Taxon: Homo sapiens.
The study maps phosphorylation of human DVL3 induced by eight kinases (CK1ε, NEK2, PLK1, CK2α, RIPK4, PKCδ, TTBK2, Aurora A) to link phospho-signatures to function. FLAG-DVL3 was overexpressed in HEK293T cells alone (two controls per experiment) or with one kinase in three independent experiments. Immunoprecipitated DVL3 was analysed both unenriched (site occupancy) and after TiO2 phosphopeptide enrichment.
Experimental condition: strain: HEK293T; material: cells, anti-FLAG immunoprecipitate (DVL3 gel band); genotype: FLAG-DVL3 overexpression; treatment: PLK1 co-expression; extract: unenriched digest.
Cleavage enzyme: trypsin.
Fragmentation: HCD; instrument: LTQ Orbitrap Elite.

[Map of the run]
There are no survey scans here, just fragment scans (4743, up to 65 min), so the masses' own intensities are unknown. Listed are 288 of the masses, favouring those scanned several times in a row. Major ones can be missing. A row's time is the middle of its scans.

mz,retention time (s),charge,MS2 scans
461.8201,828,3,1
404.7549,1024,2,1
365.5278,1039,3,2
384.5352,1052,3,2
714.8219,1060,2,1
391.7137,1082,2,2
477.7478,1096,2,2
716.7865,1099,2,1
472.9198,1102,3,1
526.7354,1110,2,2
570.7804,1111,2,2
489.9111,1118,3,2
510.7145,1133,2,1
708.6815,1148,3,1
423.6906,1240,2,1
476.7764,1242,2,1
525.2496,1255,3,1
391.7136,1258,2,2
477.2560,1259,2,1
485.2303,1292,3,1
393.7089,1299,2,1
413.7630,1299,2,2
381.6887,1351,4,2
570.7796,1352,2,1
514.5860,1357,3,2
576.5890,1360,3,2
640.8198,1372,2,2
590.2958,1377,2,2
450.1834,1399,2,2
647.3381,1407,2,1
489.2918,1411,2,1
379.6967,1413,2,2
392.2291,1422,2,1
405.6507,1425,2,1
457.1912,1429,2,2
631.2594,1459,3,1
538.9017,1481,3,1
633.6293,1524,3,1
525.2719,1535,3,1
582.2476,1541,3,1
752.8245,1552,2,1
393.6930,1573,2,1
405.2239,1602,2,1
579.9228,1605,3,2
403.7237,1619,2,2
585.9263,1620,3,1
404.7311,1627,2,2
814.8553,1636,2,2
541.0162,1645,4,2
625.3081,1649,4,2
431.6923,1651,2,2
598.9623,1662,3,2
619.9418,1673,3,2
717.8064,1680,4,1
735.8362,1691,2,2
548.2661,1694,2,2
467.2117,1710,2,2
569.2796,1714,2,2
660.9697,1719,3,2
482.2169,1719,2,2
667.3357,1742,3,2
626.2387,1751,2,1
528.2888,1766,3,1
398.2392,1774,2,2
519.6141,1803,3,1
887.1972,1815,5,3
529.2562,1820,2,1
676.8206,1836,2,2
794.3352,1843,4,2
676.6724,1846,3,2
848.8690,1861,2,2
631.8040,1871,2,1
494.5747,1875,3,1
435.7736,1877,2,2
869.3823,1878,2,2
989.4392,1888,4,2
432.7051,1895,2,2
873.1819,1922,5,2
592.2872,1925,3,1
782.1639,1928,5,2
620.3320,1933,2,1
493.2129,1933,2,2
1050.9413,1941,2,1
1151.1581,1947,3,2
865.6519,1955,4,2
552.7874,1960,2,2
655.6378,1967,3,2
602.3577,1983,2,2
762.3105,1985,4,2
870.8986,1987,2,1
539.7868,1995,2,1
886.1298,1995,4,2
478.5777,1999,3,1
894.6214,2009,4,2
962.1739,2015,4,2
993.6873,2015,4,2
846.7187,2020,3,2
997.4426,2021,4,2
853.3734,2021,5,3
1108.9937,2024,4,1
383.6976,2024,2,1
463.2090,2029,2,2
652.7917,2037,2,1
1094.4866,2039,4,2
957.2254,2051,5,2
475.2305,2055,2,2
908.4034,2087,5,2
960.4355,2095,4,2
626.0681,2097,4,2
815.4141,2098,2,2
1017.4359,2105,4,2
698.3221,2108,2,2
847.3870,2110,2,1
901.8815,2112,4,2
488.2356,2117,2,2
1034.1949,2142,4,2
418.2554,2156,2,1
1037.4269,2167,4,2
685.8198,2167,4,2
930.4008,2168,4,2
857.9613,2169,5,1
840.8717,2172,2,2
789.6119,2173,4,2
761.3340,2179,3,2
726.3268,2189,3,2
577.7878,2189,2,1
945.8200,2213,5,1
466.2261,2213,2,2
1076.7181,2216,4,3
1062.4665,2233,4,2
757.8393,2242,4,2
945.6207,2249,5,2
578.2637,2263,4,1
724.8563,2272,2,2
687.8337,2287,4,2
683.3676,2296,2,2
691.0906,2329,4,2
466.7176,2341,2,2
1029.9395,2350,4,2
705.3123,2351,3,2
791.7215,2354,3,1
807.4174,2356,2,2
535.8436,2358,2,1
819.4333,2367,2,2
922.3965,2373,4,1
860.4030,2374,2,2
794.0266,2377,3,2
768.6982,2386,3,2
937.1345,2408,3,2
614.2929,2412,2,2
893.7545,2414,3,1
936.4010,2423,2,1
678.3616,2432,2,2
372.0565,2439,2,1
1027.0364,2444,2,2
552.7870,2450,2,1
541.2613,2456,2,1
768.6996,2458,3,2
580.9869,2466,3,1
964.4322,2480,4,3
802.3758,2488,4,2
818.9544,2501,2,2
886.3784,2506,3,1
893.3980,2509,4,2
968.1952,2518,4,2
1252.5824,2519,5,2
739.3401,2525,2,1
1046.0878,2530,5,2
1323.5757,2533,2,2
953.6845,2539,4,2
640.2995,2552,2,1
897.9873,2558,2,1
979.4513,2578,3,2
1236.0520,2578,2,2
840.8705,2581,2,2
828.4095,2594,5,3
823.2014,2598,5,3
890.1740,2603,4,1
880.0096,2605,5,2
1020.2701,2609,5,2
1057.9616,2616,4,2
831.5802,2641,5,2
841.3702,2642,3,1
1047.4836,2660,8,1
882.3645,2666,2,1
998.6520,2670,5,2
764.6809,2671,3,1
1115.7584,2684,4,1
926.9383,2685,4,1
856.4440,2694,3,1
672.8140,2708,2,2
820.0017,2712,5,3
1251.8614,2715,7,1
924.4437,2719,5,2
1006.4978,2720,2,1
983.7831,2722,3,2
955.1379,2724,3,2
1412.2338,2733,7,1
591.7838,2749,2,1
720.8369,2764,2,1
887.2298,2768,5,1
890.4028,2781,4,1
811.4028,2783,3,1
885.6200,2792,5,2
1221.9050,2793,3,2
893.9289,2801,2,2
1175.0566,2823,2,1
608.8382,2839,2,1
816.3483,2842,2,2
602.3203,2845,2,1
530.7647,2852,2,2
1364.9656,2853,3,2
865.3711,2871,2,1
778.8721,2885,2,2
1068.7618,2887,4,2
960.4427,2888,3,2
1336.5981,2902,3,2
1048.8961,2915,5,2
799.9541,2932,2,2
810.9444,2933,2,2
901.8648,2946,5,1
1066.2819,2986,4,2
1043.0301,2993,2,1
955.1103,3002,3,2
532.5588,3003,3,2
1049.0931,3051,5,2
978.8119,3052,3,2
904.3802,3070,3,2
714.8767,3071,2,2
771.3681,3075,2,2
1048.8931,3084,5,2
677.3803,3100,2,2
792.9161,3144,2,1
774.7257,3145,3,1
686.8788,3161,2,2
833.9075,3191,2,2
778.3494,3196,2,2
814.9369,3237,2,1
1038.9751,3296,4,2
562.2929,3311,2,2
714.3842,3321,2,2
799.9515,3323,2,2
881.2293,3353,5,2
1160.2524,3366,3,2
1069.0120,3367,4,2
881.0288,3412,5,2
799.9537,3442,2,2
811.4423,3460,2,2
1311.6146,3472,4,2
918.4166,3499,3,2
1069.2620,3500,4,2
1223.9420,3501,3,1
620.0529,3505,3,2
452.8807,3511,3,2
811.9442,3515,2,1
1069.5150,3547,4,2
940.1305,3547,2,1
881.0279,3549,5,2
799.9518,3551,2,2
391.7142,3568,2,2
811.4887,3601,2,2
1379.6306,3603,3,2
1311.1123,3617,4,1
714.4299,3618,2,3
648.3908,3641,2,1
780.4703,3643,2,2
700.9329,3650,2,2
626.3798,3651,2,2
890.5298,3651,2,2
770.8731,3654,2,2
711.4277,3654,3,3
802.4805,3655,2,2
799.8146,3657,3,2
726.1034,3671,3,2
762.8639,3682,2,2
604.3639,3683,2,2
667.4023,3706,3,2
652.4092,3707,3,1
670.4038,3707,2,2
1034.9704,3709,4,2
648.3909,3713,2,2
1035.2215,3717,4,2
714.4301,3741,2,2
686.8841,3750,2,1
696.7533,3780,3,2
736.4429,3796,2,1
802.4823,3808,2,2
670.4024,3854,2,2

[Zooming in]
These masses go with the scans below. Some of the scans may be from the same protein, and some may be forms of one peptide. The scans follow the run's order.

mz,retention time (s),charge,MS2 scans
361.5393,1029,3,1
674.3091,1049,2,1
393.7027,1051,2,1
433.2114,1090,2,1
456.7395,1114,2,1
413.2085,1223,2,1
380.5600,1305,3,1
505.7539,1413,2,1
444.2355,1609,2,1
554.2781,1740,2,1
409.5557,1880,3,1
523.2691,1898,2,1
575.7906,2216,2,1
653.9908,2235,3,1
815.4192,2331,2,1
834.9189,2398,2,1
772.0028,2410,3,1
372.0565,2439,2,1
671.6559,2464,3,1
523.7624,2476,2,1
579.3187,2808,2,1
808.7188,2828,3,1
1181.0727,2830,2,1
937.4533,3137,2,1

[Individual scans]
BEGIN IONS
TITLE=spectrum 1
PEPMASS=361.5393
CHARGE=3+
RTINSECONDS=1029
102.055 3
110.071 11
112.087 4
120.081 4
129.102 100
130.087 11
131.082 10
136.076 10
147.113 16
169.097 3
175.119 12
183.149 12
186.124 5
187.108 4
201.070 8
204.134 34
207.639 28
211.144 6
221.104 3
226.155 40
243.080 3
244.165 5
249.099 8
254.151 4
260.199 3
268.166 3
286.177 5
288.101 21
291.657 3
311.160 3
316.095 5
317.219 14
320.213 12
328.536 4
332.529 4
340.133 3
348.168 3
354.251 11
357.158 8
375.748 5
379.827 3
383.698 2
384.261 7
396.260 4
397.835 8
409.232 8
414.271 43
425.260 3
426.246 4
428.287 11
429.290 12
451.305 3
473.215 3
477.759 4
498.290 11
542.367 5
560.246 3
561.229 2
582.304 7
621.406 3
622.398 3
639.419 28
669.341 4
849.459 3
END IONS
Leading candidate: SC[+125.0477]KPKPIGK
ID confidence: 90%
Lower-ranked matches: -
Protein: C-1-tetrahydrofolate synthase, cytoplasmic (MTHFD1, P11586)
Interpreted peaks:
| m/z | ion |
|---|---|
| 129.10 | y1-H2O |
| 130.09 | y1-NH3 |
| 147.11 | y1 |
| 183.15 | int(PI-CO) |
| 186.12 | y2-H2O |
| 187.11 | y2-NH3 |
| 204.13 | y2 |
| 207.64 | y4++ |
| 211.14 | int(PI) |
| 226.16 | int(KP) |
| 268.17 | int(PIG) |
| 288.10 | a2 |
| 316.10 | b2 |
| 317.22 | y3 |
| 320.21 | y6++ |
| 332.53 | y8+++ |
| 354.25 | int(KPK) |
| 357.16 | int(C[+125.0477]K) |
| 375.75 | y7-NH3++ |
| 383.70 | b6++ |
| 384.26 | y7++ |
| 396.26 | y4-H2O |
| 414.27 | y4 |
| 451.31 | int(KPKP) |
| 498.29 | y8++ |
| 542.37 | y5 |
| 582.30 | int(C[+125.0477]KPK) |
| 622.40 | y6-NH3 |
| 639.42 | y6 |
| 669.34 | b5 |

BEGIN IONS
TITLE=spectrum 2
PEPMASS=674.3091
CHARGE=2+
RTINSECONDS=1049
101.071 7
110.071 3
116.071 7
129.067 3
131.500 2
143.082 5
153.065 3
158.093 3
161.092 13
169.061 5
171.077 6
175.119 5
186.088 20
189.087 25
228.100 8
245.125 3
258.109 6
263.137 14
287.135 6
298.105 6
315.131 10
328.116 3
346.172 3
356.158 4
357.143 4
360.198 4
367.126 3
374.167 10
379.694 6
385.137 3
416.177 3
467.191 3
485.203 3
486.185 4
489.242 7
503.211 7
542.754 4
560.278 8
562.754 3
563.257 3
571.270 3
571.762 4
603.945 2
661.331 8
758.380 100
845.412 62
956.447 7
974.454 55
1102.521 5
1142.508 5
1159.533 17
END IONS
Leading candidate: STGQESPTAENAR
ID confidence: 99%
Lower-ranked matches: -
Protein: Ribosomal biogenesis protein LAS1L (LAS1L, Q9Y4W2)
Interpreted peaks:
| m/z | ion |
|---|---|
| 101.07 | imm Q |
| 158.09 | y1-NH3 |
| 161.09 | a2 |
| 171.08 | b2-H2O |
| 175.12 | y1 |
| 186.09 | int(GQ) |
| 189.09 | b2 |
| 228.10 | b3-H2O |
| 258.11 | int(QE) |
| 287.14 | int(TGQ) |
| 315.13 | int(GQE) |
| 346.17 | a4 |
| 356.16 | b4-H2O |
| 357.14 | b4-NH3 |
| 360.20 | y3 |
| 374.17 | b4 |
| 379.69 | y7++ |
| 416.18 | int(TGQE) |
| 485.20 | b5-H2O |
| 486.19 | b5-NH3 |
| 489.24 | y4 |
| 503.21 | b5 |
| 542.75 | y10-H2O++ |
| 560.28 | y5 |
| 571.27 | y11-H2O++ |
| 571.76 | y11-NH3++ |
| 661.33 | y6 |
| 758.38 | y7 |
| 845.41 | y8 |
| 956.45 | y9-H2O |
| 974.45 | y9 |
| 1102.52 | y10 |
| 1142.51 | y11-NH3 |
| 1159.53 | y11 |

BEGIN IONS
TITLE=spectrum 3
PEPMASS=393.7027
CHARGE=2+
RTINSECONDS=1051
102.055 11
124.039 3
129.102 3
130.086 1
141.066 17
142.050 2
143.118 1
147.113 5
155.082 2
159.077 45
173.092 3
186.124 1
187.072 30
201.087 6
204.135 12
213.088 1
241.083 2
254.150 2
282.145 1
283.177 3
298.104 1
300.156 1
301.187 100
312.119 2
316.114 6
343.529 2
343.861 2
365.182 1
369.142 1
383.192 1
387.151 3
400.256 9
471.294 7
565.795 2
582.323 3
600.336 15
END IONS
Leading candidate: EADGIPGK
ID confidence: 99%
Lower-ranked matches: -
Protein: Insulin receptor-related protein (INSRR, P14616)
Interpreted peaks:
| m/z | ion |
|---|---|
| 102.06 | a1 |
| 129.10 | y1-H2O |
| 130.09 | y1-NH3 |
| 147.11 | y1 |
| 155.08 | int(PG) |
| 159.08 | int(AD-CO) |
| 173.09 | a2 |
| 186.12 | y2-H2O |
| 187.07 | int(AD) |
| 201.09 | b2 |
| 204.14 | y2 |
| 283.18 | y3-H2O |
| 298.10 | b3-H2O |
| 301.19 | y3 |
| 316.11 | b3 |
| 383.19 | int(DGIP) |
| 471.29 | y5 |

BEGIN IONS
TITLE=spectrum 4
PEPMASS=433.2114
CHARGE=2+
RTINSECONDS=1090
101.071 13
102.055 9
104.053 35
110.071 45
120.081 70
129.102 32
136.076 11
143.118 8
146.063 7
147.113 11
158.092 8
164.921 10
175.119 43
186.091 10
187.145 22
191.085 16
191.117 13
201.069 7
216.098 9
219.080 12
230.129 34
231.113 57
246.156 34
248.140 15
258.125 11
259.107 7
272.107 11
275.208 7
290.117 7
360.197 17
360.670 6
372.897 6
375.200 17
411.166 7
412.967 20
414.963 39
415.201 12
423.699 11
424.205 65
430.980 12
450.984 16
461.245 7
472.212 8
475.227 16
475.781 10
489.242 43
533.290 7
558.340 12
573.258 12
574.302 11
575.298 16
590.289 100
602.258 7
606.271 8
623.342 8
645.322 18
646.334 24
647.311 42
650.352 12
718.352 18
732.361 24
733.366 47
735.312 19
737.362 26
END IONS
Leading candidate: QFTNEAR
ID confidence: 99%
Lower-ranked matches: -
Protein: Cold shock domain-containing protein E1 (CSDE1, O75534)
Interpreted peaks:
| m/z | ion |
|---|---|
| 101.07 | a1 |
| 102.06 | imm E |
| 120.08 | imm F |
| 158.09 | y1-NH3 |
| 175.12 | y1 |
| 246.16 | y2 |
| 248.14 | a2 |
| 258.13 | b2-H2O |
| 259.11 | b2-NH3 |
| 360.67 | y6-NH3++ |
| 375.20 | y3 |
| 424.21 | parent-H2O++ |
| 472.21 | y4-NH3 |
| 489.24 | y4 |
| 590.29 | y5 |
| 602.26 | b5-H2O |
| 737.36 | y6 |

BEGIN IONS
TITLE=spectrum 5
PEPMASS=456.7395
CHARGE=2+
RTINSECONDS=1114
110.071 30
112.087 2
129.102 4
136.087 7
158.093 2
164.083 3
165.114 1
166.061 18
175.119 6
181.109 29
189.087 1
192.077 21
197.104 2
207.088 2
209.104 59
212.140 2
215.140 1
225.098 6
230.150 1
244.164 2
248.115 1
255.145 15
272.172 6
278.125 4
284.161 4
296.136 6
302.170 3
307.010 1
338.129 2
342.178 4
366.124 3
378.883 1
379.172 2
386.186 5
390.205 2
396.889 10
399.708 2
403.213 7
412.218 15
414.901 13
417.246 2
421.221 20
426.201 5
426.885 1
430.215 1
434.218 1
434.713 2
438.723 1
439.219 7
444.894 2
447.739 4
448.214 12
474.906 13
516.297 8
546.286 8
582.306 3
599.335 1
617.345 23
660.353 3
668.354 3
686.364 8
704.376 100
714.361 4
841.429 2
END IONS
Leading candidate: AHSTIMPR
ID confidence: 99%
Lower-ranked matches: -
Protein: DNA replication licensing factor MCM4 (MCM4, P33991)
Interpreted peaks:
| m/z | ion |
|---|---|
| 110.07 | imm H |
| 112.09 | imm R-NH3 |
| 158.09 | y1-NH3 |
| 175.12 | y1 |
| 181.11 | a2 |
| 189.09 | int(ST) |
| 197.10 | int(HS-CO) |
| 207.09 | int(HS-H2O) |
| 209.10 | b2 |
| 215.14 | int(TI) |
| 225.10 | int(HS) |
| 255.15 | y2-NH3 |
| 272.17 | y2 |
| 278.13 | b3-H2O |
| 284.16 | int(STI-H2O) |
| 296.14 | b3 |
| 302.17 | int(STI) |
| 379.17 | b4-H2O |
| 386.19 | y3-NH3 |
| 403.21 | y3 |
| 412.22 | y7-H2O++ |
| 421.22 | y7++ |
| 447.74 | parent-H2O++ |
| 516.30 | y4 |
| 599.34 | y5-H2O |
| 617.35 | y5 |
| 686.36 | y6-H2O |
| 704.38 | y6 |
| 841.43 | y7 |

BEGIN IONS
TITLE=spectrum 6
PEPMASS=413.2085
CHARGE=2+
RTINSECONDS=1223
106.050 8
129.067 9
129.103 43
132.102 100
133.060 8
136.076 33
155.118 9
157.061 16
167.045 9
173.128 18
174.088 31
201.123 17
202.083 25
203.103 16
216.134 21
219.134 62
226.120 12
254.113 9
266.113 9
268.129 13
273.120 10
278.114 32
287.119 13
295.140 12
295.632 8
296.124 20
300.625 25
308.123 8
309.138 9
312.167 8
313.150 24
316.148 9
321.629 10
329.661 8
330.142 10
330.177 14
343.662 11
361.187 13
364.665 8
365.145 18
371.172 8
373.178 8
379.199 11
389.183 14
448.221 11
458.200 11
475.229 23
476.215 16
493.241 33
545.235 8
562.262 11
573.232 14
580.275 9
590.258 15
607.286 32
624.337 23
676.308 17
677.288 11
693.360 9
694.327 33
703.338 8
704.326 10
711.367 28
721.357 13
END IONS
Leading candidate: NSKYNSL
ID confidence: 99%
Lower-ranked matches: -
Protein: Chymotrypsinogen A (P00766, Bos taurus), a common contaminant
Interpreted peaks:
| m/z | ion |
|---|---|
| 132.10 | y1 |
| 136.08 | imm Y |
| 174.09 | a2 |
| 201.12 | y2-H2O |
| 202.08 | b2 |
| 216.13 | int(SK) |
| 219.13 | y2 |
| 278.11 | int(YN) |
| 295.14 | b5-H2O++ |
| 295.63 | b5-NH3++ |
| 312.17 | b3-H2O |
| 313.15 | b3-NH3 |
| 316.15 | y3-NH3 |
| 330.18 | b3 |
| 361.19 | int(SKY-H2O) |
| 365.15 | int(YNS) |
| 379.20 | int(SKY) |
| 475.23 | b4-H2O |
| 476.22 | b4-NH3 |
| 493.24 | b4 |
| 590.26 | b5-NH3 |
| 607.29 | b5 |
| 624.34 | y5 |
| 676.31 | b6-H2O |
| 677.29 | b6-NH3 |
| 693.36 | y6-H2O |
| 711.37 | y6 |

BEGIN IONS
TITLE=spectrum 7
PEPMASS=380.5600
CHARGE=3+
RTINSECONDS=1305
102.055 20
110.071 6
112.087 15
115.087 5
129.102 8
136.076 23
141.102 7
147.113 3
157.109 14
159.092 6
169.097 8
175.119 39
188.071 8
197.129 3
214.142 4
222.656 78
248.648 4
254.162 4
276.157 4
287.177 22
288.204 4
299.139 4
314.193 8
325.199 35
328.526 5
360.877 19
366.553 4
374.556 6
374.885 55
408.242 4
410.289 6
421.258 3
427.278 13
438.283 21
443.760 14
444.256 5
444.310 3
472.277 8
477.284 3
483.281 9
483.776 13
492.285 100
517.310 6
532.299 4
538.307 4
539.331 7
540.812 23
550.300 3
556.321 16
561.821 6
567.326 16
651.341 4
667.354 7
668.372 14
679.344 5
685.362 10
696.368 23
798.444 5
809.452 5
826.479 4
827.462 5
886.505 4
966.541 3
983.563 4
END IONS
Leading candidate: RPALEELRR
ID confidence: 99%
Lower-ranked matches: -
Protein: 26S proteasome non-ATPase regulatory subunit 2 (PSMD2, Q13200)
Interpreted peaks:
| m/z | ion |
|---|---|
| 102.06 | imm E |
| 112.09 | imm R-NH3 |
| 141.10 | int(PA-CO) |
| 157.11 | y1-H2O |
| 169.10 | int(PA) |
| 175.12 | y1 |
| 214.14 | y3-NH3++ |
| 222.66 | y3++ |
| 254.16 | b2 |
| 287.18 | y4++ |
| 314.19 | y2-NH3 |
| 325.20 | b3 |
| 328.53 | y8+++ |
| 374.56 | parent-H2O+++ |
| 374.89 | parent-NH3+++ |
| 408.24 | y6++ |
| 410.29 | a4 |
| 421.26 | b4-NH3 |
| 427.28 | y3-NH3 |
| 438.28 | b4 |
| 443.76 | y7++ |
| 483.28 | b8++ |
| 483.78 | y8-NH3++ |
| 492.29 | y8++ |
| 539.33 | a5 |
| 550.30 | b5-NH3 |
| 556.32 | y4-NH3 |
| 567.33 | b5 |
| 668.37 | a6 |
| 679.34 | b6-NH3 |
| 685.36 | y5-NH3 |
| 696.37 | b6 |
| 798.44 | y6-NH3 |
| 809.45 | b7 |
| 886.51 | y7 |
| 966.54 | y8-NH3 |
| 983.56 | y8 |

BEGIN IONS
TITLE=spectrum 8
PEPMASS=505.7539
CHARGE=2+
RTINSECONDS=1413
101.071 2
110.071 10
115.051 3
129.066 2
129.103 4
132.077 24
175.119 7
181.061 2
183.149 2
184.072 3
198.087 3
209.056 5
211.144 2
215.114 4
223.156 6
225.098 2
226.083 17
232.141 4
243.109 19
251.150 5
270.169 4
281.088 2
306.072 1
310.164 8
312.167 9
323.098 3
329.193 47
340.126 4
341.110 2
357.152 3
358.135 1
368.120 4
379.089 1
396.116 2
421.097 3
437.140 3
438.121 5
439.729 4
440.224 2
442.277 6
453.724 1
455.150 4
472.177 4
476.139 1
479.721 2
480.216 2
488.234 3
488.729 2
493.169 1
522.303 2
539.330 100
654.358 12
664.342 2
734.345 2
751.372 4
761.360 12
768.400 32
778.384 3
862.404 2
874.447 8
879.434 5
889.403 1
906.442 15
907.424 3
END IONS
Leading candidate: NQNDPLPGR
ID confidence: 99%
Lower-ranked matches: -
Protein: Cold shock domain-containing protein E1 (CSDE1, O75534)
Interpreted peaks:
| m/z | ion |
|---|---|
| 101.07 | imm Q |
| 175.12 | y1 |
| 183.15 | int(PL-CO) |
| 211.14 | int(PL) |
| 215.11 | a2 |
| 225.10 | b2-H2O |
| 226.08 | b2-NH3 |
| 232.14 | y2 |
| 243.11 | b2 |
| 270.17 | y5++ |
| 312.17 | y3-NH3 |
| 329.19 | y3 |
| 340.13 | b3-NH3 |
| 357.15 | b3 |
| 358.14 | int(QND) |
| 439.73 | y8-H2O++ |
| 440.22 | y8-NH3++ |
| 442.28 | y4 |
| 455.15 | b4-NH3 |
| 472.18 | b4 |
| 522.30 | y5-NH3 |
| 539.33 | y5 |
| 654.36 | y6 |
| 751.37 | y7-NH3 |
| 761.36 | b7-H2O |
| 768.40 | y7 |
| 879.43 | y8-NH3 |

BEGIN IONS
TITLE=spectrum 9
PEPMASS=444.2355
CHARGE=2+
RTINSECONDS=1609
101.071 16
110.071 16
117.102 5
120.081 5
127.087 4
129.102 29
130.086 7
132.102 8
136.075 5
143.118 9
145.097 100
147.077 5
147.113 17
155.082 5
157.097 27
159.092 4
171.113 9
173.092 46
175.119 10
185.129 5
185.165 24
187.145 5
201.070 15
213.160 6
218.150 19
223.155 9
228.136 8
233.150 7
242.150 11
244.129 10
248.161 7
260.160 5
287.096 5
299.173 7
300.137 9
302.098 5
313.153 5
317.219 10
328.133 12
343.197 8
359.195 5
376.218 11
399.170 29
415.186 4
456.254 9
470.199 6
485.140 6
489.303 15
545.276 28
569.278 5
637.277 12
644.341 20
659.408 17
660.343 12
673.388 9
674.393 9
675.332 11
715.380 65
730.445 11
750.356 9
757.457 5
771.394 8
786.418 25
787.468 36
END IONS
Leading candidate: TAAVC[+125.0477]VAK
ID confidence: 90%
Lower-ranked matches: -
Protein: AP-2 complex subunit beta (AP2B1, P63010) (or a close relative)
Interpreted peaks:
| m/z | ion |
|---|---|
| 129.10 | y1-H2O |
| 130.09 | y1-NH3 |
| 143.12 | int(AV-CO) |
| 145.10 | a2 |
| 147.11 | y1 |
| 155.08 | b2-H2O |
| 171.11 | int(AV) |
| 173.09 | b2 |
| 218.15 | y2 |
| 242.15 | int(AAV) |
| 244.13 | b3 |
| 300.14 | int(VC[+125.0477]-CO) |
| 317.22 | y3 |
| 328.13 | int(VC[+125.0477]) |
| 343.20 | b4 |
| 399.17 | int(AVC[+125.0477]) |
| 545.28 | y4 |
| 644.34 | y5 |
| 715.38 | y6 |
| 786.42 | y7 |

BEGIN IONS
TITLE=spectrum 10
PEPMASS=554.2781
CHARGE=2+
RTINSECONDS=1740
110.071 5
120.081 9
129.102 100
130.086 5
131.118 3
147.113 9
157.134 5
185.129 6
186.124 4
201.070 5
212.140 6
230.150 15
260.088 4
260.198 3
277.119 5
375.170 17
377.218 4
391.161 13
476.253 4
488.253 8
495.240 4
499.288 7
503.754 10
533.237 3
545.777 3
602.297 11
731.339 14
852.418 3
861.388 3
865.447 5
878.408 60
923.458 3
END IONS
Leading candidate: TKFENLC[+125.0477]K
ID confidence: 90%
Lower-ranked matches: -
Protein: Heat shock protein HSP 90-alpha (HSP90AA1, P07900) (or a close relative)
Interpreted peaks:
| m/z | ion |
|---|---|
| 120.08 | imm F |
| 129.10 | y1-H2O |
| 130.09 | y1-NH3 |
| 147.11 | y1 |
| 212.14 | b2-H2O |
| 230.15 | b2 |
| 277.12 | int(FE) |
| 375.17 | y2 |
| 377.22 | b3 |
| 391.16 | int(FEN) |
| 488.25 | y3 |
| 495.24 | y7-NH3++ |
| 503.75 | y7++ |
| 602.30 | y4 |
| 731.34 | y5 |
| 861.39 | y6-NH3 |
| 878.41 | y6 |

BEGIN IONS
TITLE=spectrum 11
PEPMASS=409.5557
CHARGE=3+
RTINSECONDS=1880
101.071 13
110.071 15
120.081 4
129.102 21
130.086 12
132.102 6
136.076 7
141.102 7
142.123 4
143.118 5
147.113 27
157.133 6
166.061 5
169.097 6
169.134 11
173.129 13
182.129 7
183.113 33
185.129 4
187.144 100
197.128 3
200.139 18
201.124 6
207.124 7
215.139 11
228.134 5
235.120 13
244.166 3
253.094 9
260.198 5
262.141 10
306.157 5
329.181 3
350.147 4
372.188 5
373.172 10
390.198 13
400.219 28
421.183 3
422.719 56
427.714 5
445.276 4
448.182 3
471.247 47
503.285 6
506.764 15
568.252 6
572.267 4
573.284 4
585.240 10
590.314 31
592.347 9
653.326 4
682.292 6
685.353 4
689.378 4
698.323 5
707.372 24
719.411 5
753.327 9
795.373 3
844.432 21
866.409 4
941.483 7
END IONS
Leading candidate: TLAPHDFANIK
ID confidence: 99%
Lower-ranked matches: -
Protein: Coatomer subunit beta (COPB1, P53618)
Interpreted peaks:
| m/z | ion |
|---|---|
| 110.07 | imm H |
| 120.08 | imm F |
| 129.10 | y1-H2O |
| 130.09 | y1-NH3 |
| 141.10 | int(AP-CO) |
| 147.11 | y1 |
| 157.13 | int(LA-CO) |
| 169.10 | int(AP) |
| 185.13 | int(LA) |
| 187.14 | a2 |
| 197.13 | b2-H2O |
| 200.14 | int(NI-CO) |
| 207.12 | int(PH-CO) |
| 215.14 | b2 |
| 228.13 | int(NI) |
| 235.12 | int(PH) |
| 253.09 | int(HD) |
| 260.20 | y2 |
| 306.16 | int(APH) |
| 350.15 | int(PHD) |
| 421.18 | int(APHD) |
| 422.72 | y7++ |
| 445.28 | y4 |
| 448.18 | int(DFAN) |
| 471.25 | y8++ |
| 506.76 | y9++ |
| 568.25 | int(PHDFA) |
| 592.35 | y5 |
| 682.29 | int(PHDFAN) |
| 707.37 | y6 |
| 844.43 | y7 |
| 941.48 | y8 |

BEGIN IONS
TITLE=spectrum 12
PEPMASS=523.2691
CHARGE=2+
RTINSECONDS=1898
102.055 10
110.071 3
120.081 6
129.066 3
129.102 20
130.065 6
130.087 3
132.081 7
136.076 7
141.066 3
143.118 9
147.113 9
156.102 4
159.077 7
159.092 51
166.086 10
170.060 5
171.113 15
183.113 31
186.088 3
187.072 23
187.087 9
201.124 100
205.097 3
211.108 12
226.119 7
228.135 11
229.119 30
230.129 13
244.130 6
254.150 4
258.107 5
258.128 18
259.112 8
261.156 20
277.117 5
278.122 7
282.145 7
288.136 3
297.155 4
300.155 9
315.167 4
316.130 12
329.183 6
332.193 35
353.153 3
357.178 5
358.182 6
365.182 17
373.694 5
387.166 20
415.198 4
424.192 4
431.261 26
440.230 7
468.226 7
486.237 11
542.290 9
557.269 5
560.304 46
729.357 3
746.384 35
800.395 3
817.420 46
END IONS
Leading candidate: EVAWEVANK
ID confidence: 99%
Lower-ranked matches: -
Protein: Glycogen [starch] synthase, muscle (GYS1, P13807)
Interpreted peaks:
| m/z | ion |
|---|---|
| 102.06 | a1 |
| 129.10 | y1-H2O |
| 130.09 | y1-NH3 |
| 143.12 | int(VA-CO) |
| 147.11 | y1 |
| 159.09 | imm W |
| 171.11 | int(VA) |
| 186.09 | int(AN) |
| 201.12 | a2 |
| 211.11 | b2-H2O |
| 229.12 | b2 |
| 244.13 | y2-NH3 |
| 261.16 | y2 |
| 282.15 | b3-H2O |
| 288.14 | int(WE-CO) |
| 300.16 | b3 |
| 315.17 | y3-NH3 |
| 316.13 | int(WE) |
| 332.19 | y3 |
| 365.18 | y6-NH3++ |
| 373.69 | y6++ |
| 387.17 | int(AWE) |
| 415.20 | int(WEV) |
| 431.26 | y4 |
| 468.23 | b4-H2O |
| 486.24 | b4 |
| 542.29 | y5-H2O |
| 560.30 | y5 |
| 729.36 | y6-NH3 |
| 746.38 | y6 |
| 800.40 | y7-NH3 |
| 817.42 | y7 |

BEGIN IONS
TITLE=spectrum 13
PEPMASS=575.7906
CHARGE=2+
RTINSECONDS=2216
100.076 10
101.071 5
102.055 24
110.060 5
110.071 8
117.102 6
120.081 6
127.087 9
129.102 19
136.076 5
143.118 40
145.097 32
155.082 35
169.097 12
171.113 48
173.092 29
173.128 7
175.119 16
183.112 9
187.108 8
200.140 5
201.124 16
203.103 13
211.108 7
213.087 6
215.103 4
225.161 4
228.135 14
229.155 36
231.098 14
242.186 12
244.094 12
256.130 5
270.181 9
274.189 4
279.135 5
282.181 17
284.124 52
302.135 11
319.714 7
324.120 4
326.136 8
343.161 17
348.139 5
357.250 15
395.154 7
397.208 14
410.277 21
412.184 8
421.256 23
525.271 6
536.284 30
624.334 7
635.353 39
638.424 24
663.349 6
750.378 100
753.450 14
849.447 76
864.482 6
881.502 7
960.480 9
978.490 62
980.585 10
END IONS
Leading candidate: ATEVDVDFVR
ID confidence: 99%
Lower-ranked matches: -
Protein: AP-2 complex subunit beta (AP2B1, P63010) (or a close relative)
Interpreted peaks:
| m/z | ion |
|---|---|
| 102.06 | imm E |
| 120.08 | imm F |
| 145.10 | a2 |
| 155.08 | b2-H2O |
| 173.09 | b2 |
| 175.12 | y1 |
| 187.11 | int(VD-CO) |
| 203.10 | int(TE-CO) |
| 213.09 | int(TE-H2O) |
| 215.10 | int(VD) |
| 231.10 | int(TE) |
| 274.19 | y2 |
| 284.12 | b3-H2O |
| 302.14 | b3 |
| 421.26 | y3 |
| 536.28 | y4 |
| 635.35 | y5 |
| 750.38 | y6 |
| 849.45 | y7 |
| 960.48 | y8-H2O |
| 978.49 | y8 |

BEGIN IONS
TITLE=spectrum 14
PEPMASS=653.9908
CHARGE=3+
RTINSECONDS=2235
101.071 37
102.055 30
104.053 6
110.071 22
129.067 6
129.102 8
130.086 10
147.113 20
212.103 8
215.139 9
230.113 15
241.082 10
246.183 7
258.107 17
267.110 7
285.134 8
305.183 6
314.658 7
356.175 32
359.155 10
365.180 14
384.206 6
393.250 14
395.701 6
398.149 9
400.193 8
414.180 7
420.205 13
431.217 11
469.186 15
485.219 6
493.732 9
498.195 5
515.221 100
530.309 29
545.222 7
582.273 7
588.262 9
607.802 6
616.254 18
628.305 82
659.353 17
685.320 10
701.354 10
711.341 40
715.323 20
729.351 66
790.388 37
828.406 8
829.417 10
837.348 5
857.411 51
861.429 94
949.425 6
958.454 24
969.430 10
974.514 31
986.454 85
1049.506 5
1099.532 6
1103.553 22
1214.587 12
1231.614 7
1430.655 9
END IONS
Leading candidate: RDQDLTQEIAMEHFVK
ID confidence: 99%
Lower-ranked matches: -
Protein: A-kinase anchor protein 8-like (AKAP8L, Q9ULX6)
Interpreted peaks:
| m/z | ion |
|---|---|
| 101.07 | imm Q |
| 102.06 | imm E |
| 104.05 | imm M |
| 110.07 | imm H |
| 129.10 | y1-H2O |
| 130.09 | y1-NH3 |
| 147.11 | y1 |
| 212.10 | int(TQ-H2O) |
| 215.14 | int(LT) |
| 230.11 | int(TQ) |
| 246.18 | y2 |
| 258.11 | int(QE) |
| 267.11 | int(EH) |
| 285.13 | int(HF) |
| 314.66 | b5++ |
| 356.18 | b6-H2O++ |
| 359.16 | int(TQE) |
| 365.18 | b6++ |
| 393.25 | y3 |
| 395.70 | y6++ |
| 398.15 | int(MEH) |
| 400.19 | b3 |
| 414.18 | int(EHF) |
| 420.21 | b7-H2O++ |
| 431.22 | y7++ |
| 469.19 | int(AMEH) |
| 485.22 | b8-NH3++ |
| 493.73 | b8++ |
| 498.20 | b4-NH3 |
| 515.22 | b4 |
| 530.31 | y4 |
| 607.80 | y10-NH3++ |
| 628.31 | b5 |
| 659.35 | y5 |
| 701.35 | a6 |
| 711.34 | b6-H2O |
| 729.35 | b6 |
| 790.39 | y6 |
| 829.42 | a7 |
| 857.41 | b7 |
| 861.43 | y7 |
| 958.45 | a8 |
| 969.43 | b8-NH3 |
| 974.51 | y8 |
| 986.45 | b8 |
| 1099.53 | b9 |
| 1103.55 | y9 |
| 1214.59 | y10-NH3 |
| 1231.61 | y10 |
| 1430.66 | b12 |

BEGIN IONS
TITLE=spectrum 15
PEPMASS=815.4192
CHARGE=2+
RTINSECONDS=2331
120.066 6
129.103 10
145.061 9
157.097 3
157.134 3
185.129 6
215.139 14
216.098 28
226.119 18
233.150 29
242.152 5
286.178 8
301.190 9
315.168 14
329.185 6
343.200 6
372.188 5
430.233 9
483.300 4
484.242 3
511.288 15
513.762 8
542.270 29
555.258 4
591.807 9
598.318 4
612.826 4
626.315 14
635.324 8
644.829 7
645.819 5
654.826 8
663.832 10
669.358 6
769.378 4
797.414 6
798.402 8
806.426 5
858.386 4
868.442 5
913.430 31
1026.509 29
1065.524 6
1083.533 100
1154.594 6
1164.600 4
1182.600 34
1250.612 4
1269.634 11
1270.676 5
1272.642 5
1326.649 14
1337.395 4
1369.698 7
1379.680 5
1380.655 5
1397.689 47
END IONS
Leading candidate: KGEPVSAEDLGVSGALT
ID confidence: 99%
Lower-ranked matches: -
Protein: C-1-tetrahydrofolate synthase, cytoplasmic (MTHFD1, P11586)
Interpreted peaks:
| m/z | ion |
|---|---|
| 120.07 | y1 |
| 129.10 | int(GV-CO) |
| 145.06 | int(SG) |
| 157.10 | int(GV) |
| 157.13 | int(AL-CO) |
| 185.13 | int(AL) |
| 215.14 | y2-H2O |
| 216.10 | int(SGA) |
| 233.15 | y2 |
| 242.15 | int(GAL) |
| 286.18 | y3-H2O |
| 315.17 | b3 |
| 329.19 | int(SGAL) |
| 343.20 | y4-H2O |
| 430.23 | y5-H2O |
| 484.24 | int(PVSAE) |
| 511.29 | b5 |
| 513.76 | b10++ |
| 542.27 | b11++ |
| 591.81 | b12++ |
| 598.32 | b6 |
| 626.32 | b13-H2O++ |
| 635.32 | b13++ |
| 654.83 | b14-H2O++ |
| 663.83 | b14++ |
| 669.36 | b7 |
| 798.40 | b8 |
| 806.43 | parent-H2O++ |
| 913.43 | b9 |
| 1026.51 | b10 |
| 1065.52 | b11-H2O |
| 1083.53 | b11 |
| 1164.60 | b12-H2O |
| 1182.60 | b12 |
| 1269.63 | b13 |
| 1326.65 | b14 |
| 1369.70 | a15 |
| 1379.68 | b15-H2O |
| 1380.66 | b15-NH3 |
| 1397.69 | b15 |

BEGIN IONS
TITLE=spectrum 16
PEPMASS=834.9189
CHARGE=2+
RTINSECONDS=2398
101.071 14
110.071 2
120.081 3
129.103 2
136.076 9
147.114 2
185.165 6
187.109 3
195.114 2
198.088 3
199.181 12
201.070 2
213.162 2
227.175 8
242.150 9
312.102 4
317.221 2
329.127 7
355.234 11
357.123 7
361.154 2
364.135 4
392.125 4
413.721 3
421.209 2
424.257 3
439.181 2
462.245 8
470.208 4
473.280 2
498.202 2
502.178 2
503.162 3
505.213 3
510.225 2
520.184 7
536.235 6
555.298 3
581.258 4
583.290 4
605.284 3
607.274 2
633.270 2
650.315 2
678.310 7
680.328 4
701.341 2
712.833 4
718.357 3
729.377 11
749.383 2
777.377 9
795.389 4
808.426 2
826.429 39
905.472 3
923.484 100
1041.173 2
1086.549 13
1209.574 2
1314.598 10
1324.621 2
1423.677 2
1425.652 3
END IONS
Leading candidate: LLQC[+125.0477]YPPPEDAAVK
ID confidence: 90%
Lower-ranked matches: -
Protein: AP-2 complex subunit alpha-1 (AP2A1, O95782)
Interpreted peaks:
| m/z | ion |
|---|---|
| 101.07 | imm Q |
| 129.10 | y1-H2O |
| 136.08 | imm Y |
| 147.11 | y1 |
| 195.11 | int(PP) |
| 199.18 | a2 |
| 227.18 | b2 |
| 242.15 | int(LQ) |
| 317.22 | y3 |
| 329.13 | int(QC[+125.0477]-CO) |
| 355.23 | b3 |
| 357.12 | int(QC[+125.0477]) |
| 364.14 | int(C[+125.0477]Y-CO) |
| 392.13 | int(C[+125.0477]Y) |
| 413.72 | y8++ |
| 421.21 | int(PPPE) |
| 439.18 | int(PPED) |
| 462.25 | y9++ |
| 470.21 | int(LQC[+125.0477]) |
| 520.18 | int(QC[+125.0477]Y) |
| 536.24 | int(PPPED) |
| 555.30 | a4 |
| 581.26 | int(PPEDAA) |
| 583.29 | b4 |
| 607.27 | int(PPPEDA) |
| 633.27 | int(LQC[+125.0477]Y) |
| 712.83 | y12-H2O++ |
| 729.38 | y7 |
| 808.43 | y8-H2O |
| 826.43 | y8 |
| 905.47 | y9-H2O |
| 923.48 | y9 |
| 1086.55 | y10 |
| 1314.60 | y11 |

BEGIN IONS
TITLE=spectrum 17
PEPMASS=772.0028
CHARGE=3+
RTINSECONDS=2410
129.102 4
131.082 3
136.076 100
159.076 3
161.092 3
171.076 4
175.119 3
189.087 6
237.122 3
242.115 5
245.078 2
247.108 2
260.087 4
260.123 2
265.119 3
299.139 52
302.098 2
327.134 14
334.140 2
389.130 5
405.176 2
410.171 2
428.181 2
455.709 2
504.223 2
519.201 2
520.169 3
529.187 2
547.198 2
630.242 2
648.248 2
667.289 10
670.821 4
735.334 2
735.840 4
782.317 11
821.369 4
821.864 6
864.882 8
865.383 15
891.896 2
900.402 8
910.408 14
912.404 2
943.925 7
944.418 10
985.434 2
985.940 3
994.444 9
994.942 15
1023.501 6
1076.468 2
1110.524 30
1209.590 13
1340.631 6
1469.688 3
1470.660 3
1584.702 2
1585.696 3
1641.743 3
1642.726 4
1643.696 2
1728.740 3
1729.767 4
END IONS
Leading candidate: YYTSASGDEMVSLKDYC[+125.0477]TR
ID confidence: 90%
Lower-ranked matches: -
Protein: Heat shock protein HSP 90-alpha (HSP90AA1, P07900)
Interpreted peaks:
| m/z | ion |
|---|---|
| 131.08 | int(SA-CO) |
| 136.08 | imm Y |
| 159.08 | int(SA) |
| 161.09 | int(TS-CO) |
| 171.08 | int(TS-H2O) |
| 175.12 | y1 |
| 189.09 | int(TS) |
| 237.12 | int(YT-CO) |
| 242.12 | int(TSA-H2O) |
| 245.08 | int(DE) |
| 247.11 | int(YT-H2O) |
| 260.09 | int(SGD) |
| 260.12 | int(TSA) |
| 265.12 | int(YT) |
| 299.14 | a2 |
| 302.10 | int(GDE) |
| 327.13 | b2 |
| 334.14 | y4++ |
| 389.13 | int(SGDE) |
| 410.17 | b3-H2O |
| 428.18 | b3 |
| 455.71 | y6++ |
| 504.22 | y3 |
| 667.29 | y4 |
| 670.82 | y10++ |
| 735.33 | y11++ |
| 782.32 | y5 |
| 821.37 | y13++ |
| 821.86 | y13++ isotope |
| 864.88 | y14++ |
| 865.38 | y14++ isotope |
| 891.90 | y15-NH3++ |
| 900.40 | y15++ |
| 910.41 | y6 |
| 943.93 | y16++ |
| 985.43 | y17-H2O++ |
| 985.94 | y17-NH3++ |
| 994.44 | y17++ |
| 994.94 | y17++ isotope |
| 1023.50 | y7 |
| 1110.52 | y8 |
| 1209.59 | y9 |
| 1340.63 | y10 |
| 1469.69 | y11 |
| 1584.70 | y12 |
| 1585.70 | y12 isotope |
| 1641.74 | y13 |
| 1728.74 | y14 |

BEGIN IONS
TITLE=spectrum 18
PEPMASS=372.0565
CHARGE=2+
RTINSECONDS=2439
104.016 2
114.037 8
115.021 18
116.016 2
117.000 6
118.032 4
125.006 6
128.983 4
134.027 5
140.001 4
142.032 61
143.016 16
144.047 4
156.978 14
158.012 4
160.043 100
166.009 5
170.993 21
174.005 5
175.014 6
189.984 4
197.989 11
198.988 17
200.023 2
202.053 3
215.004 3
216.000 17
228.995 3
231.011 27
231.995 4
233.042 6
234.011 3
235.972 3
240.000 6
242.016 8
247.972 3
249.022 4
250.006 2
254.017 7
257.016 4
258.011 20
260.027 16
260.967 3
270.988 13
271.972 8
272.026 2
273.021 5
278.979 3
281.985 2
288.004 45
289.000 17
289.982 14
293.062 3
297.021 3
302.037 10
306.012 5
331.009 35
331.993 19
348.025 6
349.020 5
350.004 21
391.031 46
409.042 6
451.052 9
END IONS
Leading candidate: not identified

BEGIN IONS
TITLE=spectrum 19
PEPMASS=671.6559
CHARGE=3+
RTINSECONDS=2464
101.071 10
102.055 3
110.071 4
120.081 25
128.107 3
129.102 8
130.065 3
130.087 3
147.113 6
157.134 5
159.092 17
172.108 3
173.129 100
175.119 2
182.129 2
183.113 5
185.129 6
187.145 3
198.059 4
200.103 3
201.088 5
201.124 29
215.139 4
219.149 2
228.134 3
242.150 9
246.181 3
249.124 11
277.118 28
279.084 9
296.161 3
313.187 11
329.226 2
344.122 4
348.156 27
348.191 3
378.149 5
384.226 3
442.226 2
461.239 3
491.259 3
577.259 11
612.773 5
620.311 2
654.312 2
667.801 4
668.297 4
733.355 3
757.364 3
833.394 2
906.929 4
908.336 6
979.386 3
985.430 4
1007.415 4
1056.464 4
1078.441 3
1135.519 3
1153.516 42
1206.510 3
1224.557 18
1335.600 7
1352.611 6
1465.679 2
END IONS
Leading candidate: TVFEALQAPAC[+125.0477]HENMVK
ID confidence: 90%
Lower-ranked matches: -
Protein: AP-2 complex subunit alpha-1 (AP2A1, O95782)
Interpreted peaks:
| m/z | ion |
|---|---|
| 101.07 | imm Q |
| 102.06 | imm E |
| 110.07 | imm H |
| 120.08 | imm F |
| 129.10 | y1-H2O |
| 130.09 | y1-NH3 |
| 147.11 | y1 |
| 157.13 | int(AL-CO) |
| 172.11 | int(QA-CO) |
| 173.13 | a2 |
| 183.11 | b2-H2O |
| 185.13 | int(AL) |
| 200.10 | int(QA) |
| 201.09 | int(EA) |
| 201.12 | b2 |
| 242.15 | int(LQ) |
| 246.18 | y2 |
| 249.12 | int(FE-CO) |
| 277.12 | int(FE) |
| 313.19 | int(ALQ) |
| 348.16 | int(FEA) |
| 348.19 | b3 |
| 384.23 | int(ALQA) |
| 461.24 | int(FEAL) |
| 491.26 | y4 |
| 577.26 | y9++ |
| 612.77 | y10++ |
| 620.31 | y5 |
| 667.80 | y11-H2O++ |
| 668.30 | y11-NH3++ |
| 733.36 | y12++ |
| 757.36 | y6 |
| 833.39 | y14++ |
| 906.93 | y15++ |
| 985.43 | y7 |
| 1056.46 | y8 |
| 1135.52 | y9-H2O |
| 1153.52 | y9 |
| 1224.56 | y10 |
| 1335.60 | y11-NH3 |
| 1352.61 | y11 |
| 1465.68 | y12 |

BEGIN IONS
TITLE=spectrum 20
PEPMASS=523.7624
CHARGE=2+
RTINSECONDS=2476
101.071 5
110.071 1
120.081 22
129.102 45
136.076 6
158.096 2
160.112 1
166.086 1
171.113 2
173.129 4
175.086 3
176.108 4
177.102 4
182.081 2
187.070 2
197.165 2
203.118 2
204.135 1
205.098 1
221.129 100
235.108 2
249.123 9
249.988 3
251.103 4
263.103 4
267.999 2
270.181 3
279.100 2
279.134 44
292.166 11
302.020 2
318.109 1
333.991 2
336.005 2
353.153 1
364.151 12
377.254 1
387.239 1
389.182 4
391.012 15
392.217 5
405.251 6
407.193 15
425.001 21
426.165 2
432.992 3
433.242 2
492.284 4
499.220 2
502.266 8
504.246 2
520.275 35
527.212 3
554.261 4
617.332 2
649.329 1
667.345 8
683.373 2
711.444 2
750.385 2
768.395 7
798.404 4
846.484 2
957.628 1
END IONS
Leading candidate: TFDYKIPY
ID confidence: 98%
Lower-ranked matches: -
Protein: FACT complex subunit SSRP1 (SSRP1, Q08945)
Interpreted peaks:
| m/z | ion |
|---|---|
| 120.08 | imm F |
| 136.08 | imm Y |
| 182.08 | y1 |
| 221.13 | a2 |
| 235.11 | int(FD-CO) |
| 249.12 | b2 |
| 251.10 | int(DY-CO) |
| 263.10 | int(FD) |
| 279.10 | int(DY) |
| 279.13 | y2 |
| 292.17 | int(YK) |
| 364.15 | b3 |
| 392.22 | y3 |
| 405.25 | int(YKI) |
| 407.19 | int(DYK) |
| 426.17 | int(FDY) |
| 499.22 | a4 |
| 520.28 | int(DYKI) |
| 527.21 | b4 |
| 554.26 | int(FDYK) |
| 683.37 | y5 |
| 750.39 | b6-H2O |
| 768.40 | b6 |
| 798.40 | y6 |

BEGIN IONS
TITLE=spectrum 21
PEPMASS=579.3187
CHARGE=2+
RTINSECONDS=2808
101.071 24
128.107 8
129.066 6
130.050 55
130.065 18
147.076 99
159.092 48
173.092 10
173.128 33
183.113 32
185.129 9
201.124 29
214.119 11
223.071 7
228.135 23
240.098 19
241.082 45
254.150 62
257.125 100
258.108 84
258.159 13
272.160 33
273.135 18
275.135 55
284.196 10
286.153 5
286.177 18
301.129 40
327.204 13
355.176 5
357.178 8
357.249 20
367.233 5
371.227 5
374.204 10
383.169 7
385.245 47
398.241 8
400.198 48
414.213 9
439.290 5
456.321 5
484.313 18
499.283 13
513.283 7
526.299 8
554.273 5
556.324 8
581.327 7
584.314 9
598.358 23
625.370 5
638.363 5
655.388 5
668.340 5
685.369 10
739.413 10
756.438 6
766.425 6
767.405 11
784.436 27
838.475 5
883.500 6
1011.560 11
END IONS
Leading candidate: VTALVNWVQQ
ID confidence: 99%
Lower-ranked matches: -
Protein: Chymotrypsinogen A (P00766, Bos taurus), a common contaminant
Interpreted peaks:
| m/z | ion |
|---|---|
| 101.07 | imm Q |
| 129.07 | y1-H2O |
| 130.05 | y1-NH3 |
| 147.08 | y1 |
| 159.09 | imm W |
| 173.09 | int(TA) |
| 173.13 | a2 |
| 183.11 | b2-H2O |
| 185.13 | int(AL) |
| 201.12 | b2 |
| 214.12 | int(VN) |
| 228.14 | int(VQ) |
| 254.15 | b3-H2O |
| 257.13 | y2-H2O |
| 258.11 | y2-NH3 |
| 258.16 | int(WV-CO) |
| 272.16 | b3 |
| 273.14 | int(NW-CO) |
| 275.14 | y2 |
| 284.20 | int(ALV) |
| 286.15 | int(WV) |
| 286.18 | int(TAL) |
| 301.13 | int(NW) |
| 327.20 | int(LVN) |
| 357.18 | y3-NH3 |
| 357.25 | a4 |
| 367.23 | b4-H2O |
| 374.20 | y3 |
| 385.25 | b4 |
| 398.24 | int(ALVN) |
| 400.20 | int(VNW) |
| 414.21 | int(WVQ) |
| 456.32 | a5 |
| 484.31 | b5 |
| 513.28 | int(LVNW) |
| 581.33 | b6-NH3 |
| 598.36 | b6 |
| 756.44 | a7 |
| 766.43 | b7-H2O |
| 767.41 | b7-NH3 |
| 784.44 | b7 |
| 883.50 | b8 |
| 1011.56 | b9 |

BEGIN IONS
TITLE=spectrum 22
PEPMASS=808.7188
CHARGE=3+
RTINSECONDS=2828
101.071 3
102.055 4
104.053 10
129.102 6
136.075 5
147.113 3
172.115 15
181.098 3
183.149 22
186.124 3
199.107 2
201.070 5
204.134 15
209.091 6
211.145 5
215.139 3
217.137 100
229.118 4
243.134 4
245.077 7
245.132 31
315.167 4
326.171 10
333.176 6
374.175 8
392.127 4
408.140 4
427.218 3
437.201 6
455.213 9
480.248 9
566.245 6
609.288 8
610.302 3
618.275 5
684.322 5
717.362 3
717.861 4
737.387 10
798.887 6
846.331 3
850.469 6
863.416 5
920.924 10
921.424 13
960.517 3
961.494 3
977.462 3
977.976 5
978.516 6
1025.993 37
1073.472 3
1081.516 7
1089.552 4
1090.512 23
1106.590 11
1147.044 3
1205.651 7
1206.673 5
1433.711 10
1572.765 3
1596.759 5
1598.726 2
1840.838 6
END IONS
Leading candidate: MIEPIDEYC[+125.0477]VQQLKEFEGK
ID confidence: 90%
Lower-ranked matches: -
Protein: Heat shock protein HSP 90-alpha (HSP90AA1, P07900)
Interpreted peaks:
| m/z | ion |
|---|---|
| 101.07 | imm Q |
| 102.06 | imm E |
| 104.05 | imm M |
| 129.10 | y1-H2O |
| 136.08 | imm Y |
| 147.11 | y1 |
| 183.15 | int(PI-CO) |
| 186.12 | y2-H2O |
| 204.13 | y2 |
| 211.15 | int(PI) |
| 215.14 | int(IE-CO) |
| 217.14 | a2 |
| 229.12 | int(ID) |
| 243.13 | int(IE) |
| 245.08 | int(DE) |
| 245.13 | b2 |
| 315.17 | y3-H2O |
| 326.17 | int(PID) |
| 333.18 | y3 |
| 374.18 | b3 |
| 392.13 | int(YC[+125.0477]) |
| 408.14 | int(DEY) |
| 455.21 | int(EPID) |
| 480.25 | y4 |
| 609.29 | y5 |
| 618.28 | int(PIDEY) |
| 717.36 | y11++ |
| 717.86 | y11++ isotope |
| 737.39 | y6 |
| 798.89 | y12++ |
| 846.33 | int(PIDEYC[+125.0477]) |
| 850.47 | y7 |
| 863.42 | y13++ |
| 920.92 | y14++ |
| 921.42 | y14++ isotope |
| 960.52 | y8-H2O |
| 961.49 | y8-NH3 |
| 977.46 | y15++ |
| 978.52 | y8 |
| 1025.99 | y16++ |
| 1081.52 | y17-H2O++ |
| 1089.55 | y9-NH3 |
| 1090.51 | y17++ |
| 1106.59 | y9 |
| 1147.04 | y18++ |
| 1205.65 | y10 |
| 1433.71 | y11 |
| 1596.76 | y12 |
| 1840.84 | y14 |

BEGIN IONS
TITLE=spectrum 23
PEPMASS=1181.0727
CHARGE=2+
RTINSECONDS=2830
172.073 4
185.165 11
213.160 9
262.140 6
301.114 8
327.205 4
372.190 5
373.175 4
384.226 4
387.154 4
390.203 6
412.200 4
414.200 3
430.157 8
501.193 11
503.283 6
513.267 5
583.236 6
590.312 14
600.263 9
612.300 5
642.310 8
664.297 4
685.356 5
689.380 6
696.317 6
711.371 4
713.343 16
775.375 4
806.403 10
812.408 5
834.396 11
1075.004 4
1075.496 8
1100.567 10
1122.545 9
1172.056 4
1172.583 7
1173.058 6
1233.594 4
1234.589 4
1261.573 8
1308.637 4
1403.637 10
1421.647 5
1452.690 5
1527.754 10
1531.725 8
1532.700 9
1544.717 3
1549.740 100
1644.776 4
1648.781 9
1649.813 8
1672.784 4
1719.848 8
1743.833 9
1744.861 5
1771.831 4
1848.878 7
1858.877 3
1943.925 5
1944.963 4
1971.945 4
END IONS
Leading candidate: not identified

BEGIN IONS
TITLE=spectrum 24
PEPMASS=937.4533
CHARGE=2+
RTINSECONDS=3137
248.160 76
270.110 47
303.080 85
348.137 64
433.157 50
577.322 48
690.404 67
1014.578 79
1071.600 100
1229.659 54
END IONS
Leading candidate: C[+125.0477]FGPDGTGPNILTDITK
ID confidence: 90%
Lower-ranked matches: -
Protein: Elongation factor 2 (EEF2, P13639)
Interpreted peaks:
| m/z | ion |
|---|---|
| 248.16 | y2 |
| 270.11 | int(GPD) |
| 348.14 | a2 |
| 433.16 | b3 |
| 577.32 | y5 |
| 690.40 | y6 |
| 1014.58 | y9 |
| 1071.60 | y10 |
| 1229.66 | y12 |

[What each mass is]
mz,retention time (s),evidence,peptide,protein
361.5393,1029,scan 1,SC[+125.0477]KPKPIGK,MTHFD1
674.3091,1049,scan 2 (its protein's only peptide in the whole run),STGQESPTAENAR,LAS1L (rests on one peptide)
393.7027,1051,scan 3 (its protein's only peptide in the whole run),EADGIPGK,INSRR (rests on one peptide)
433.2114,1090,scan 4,QFTNEAR,CSDE1
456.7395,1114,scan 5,AHSTIMPR,MCM4
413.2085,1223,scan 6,NSKYNSL,"Chymotrypsinogen A (P00766) of Bos taurus, a contaminant"
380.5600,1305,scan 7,RPALEELRR,PSMD2
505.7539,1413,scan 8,NQNDPLPGR,CSDE1
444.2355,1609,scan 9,TAAVC[+125.0477]VAK,AP2B1 (or a close relative)
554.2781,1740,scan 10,TKFENLC[+125.0477]K,HSP90AA1 (or a close relative)
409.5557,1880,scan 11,TLAPHDFANIK,COPB1
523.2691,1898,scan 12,EVAWEVANK,GYS1
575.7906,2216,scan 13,ATEVDVDFVR,AP2B1 (or a close relative)
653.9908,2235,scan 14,RDQDLTQEIAMEHFVK,AKAP8L
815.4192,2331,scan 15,KGEPVSAEDLGVSGALT,MTHFD1
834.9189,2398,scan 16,LLQC[+125.0477]YPPPEDAAVK,AP2A1
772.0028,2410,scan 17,YYTSASGDEMVSLKDYC[+125.0477]TR,HSP90AA1
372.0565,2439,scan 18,no label,-
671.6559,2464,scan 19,TVFEALQAPAC[+125.0477]HENMVK,AP2A1
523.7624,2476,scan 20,TFDYKIPY,SSRP1
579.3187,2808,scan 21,VTALVNWVQQ,"Chymotrypsinogen A (P00766) of Bos taurus, a contaminant"
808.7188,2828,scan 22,MIEPIDEYC[+125.0477]VQQLKEFEGK,HSP90AA1
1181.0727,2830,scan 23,no label,-
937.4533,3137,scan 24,C[+125.0477]FGPDGTGPNILTDITK,EEF2

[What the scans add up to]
- Scans 1 and 15: 2 peptides of C-1-tetrahydrofolate synthase, cytoplasmic (MTHFD1, P11586). These scans cover residues 325-333 and 596-612 of its 935 residues.
- Scans 4 and 8: 2 peptides of Cold shock domain-containing protein E1 (CSDE1, O75534). These scans cover residues 278-286 and 342-348 of its 798 residues.
- Scans 6 and 21: 2 peptides of Chymotrypsinogen A (P00766, Bos taurus), a common contaminant. These scans cover residues 91-97 and 231-240 of its 245 residues.
- Scans 9 and 13: 2 peptides of AP-2 complex subunit beta (AP2B1, P63010). These scans cover residues 140-147 and 362-371 of its 937 residues. Each could also come from a close relative.
- Scans 10, 17 and 22: 3 peptides of Heat shock protein HSP 90-alpha (HSP90AA1, P07900). These scans cover residues 465-483, 521-539 and 566-573 of its 732 residues. 1 of the peptides could also come from a close relative.
- Scans 16 and 19: 2 peptides of AP-2 complex subunit alpha-1 (AP2A1, O95782). These scans cover residues 264-277 and 482-498 of its 977 residues.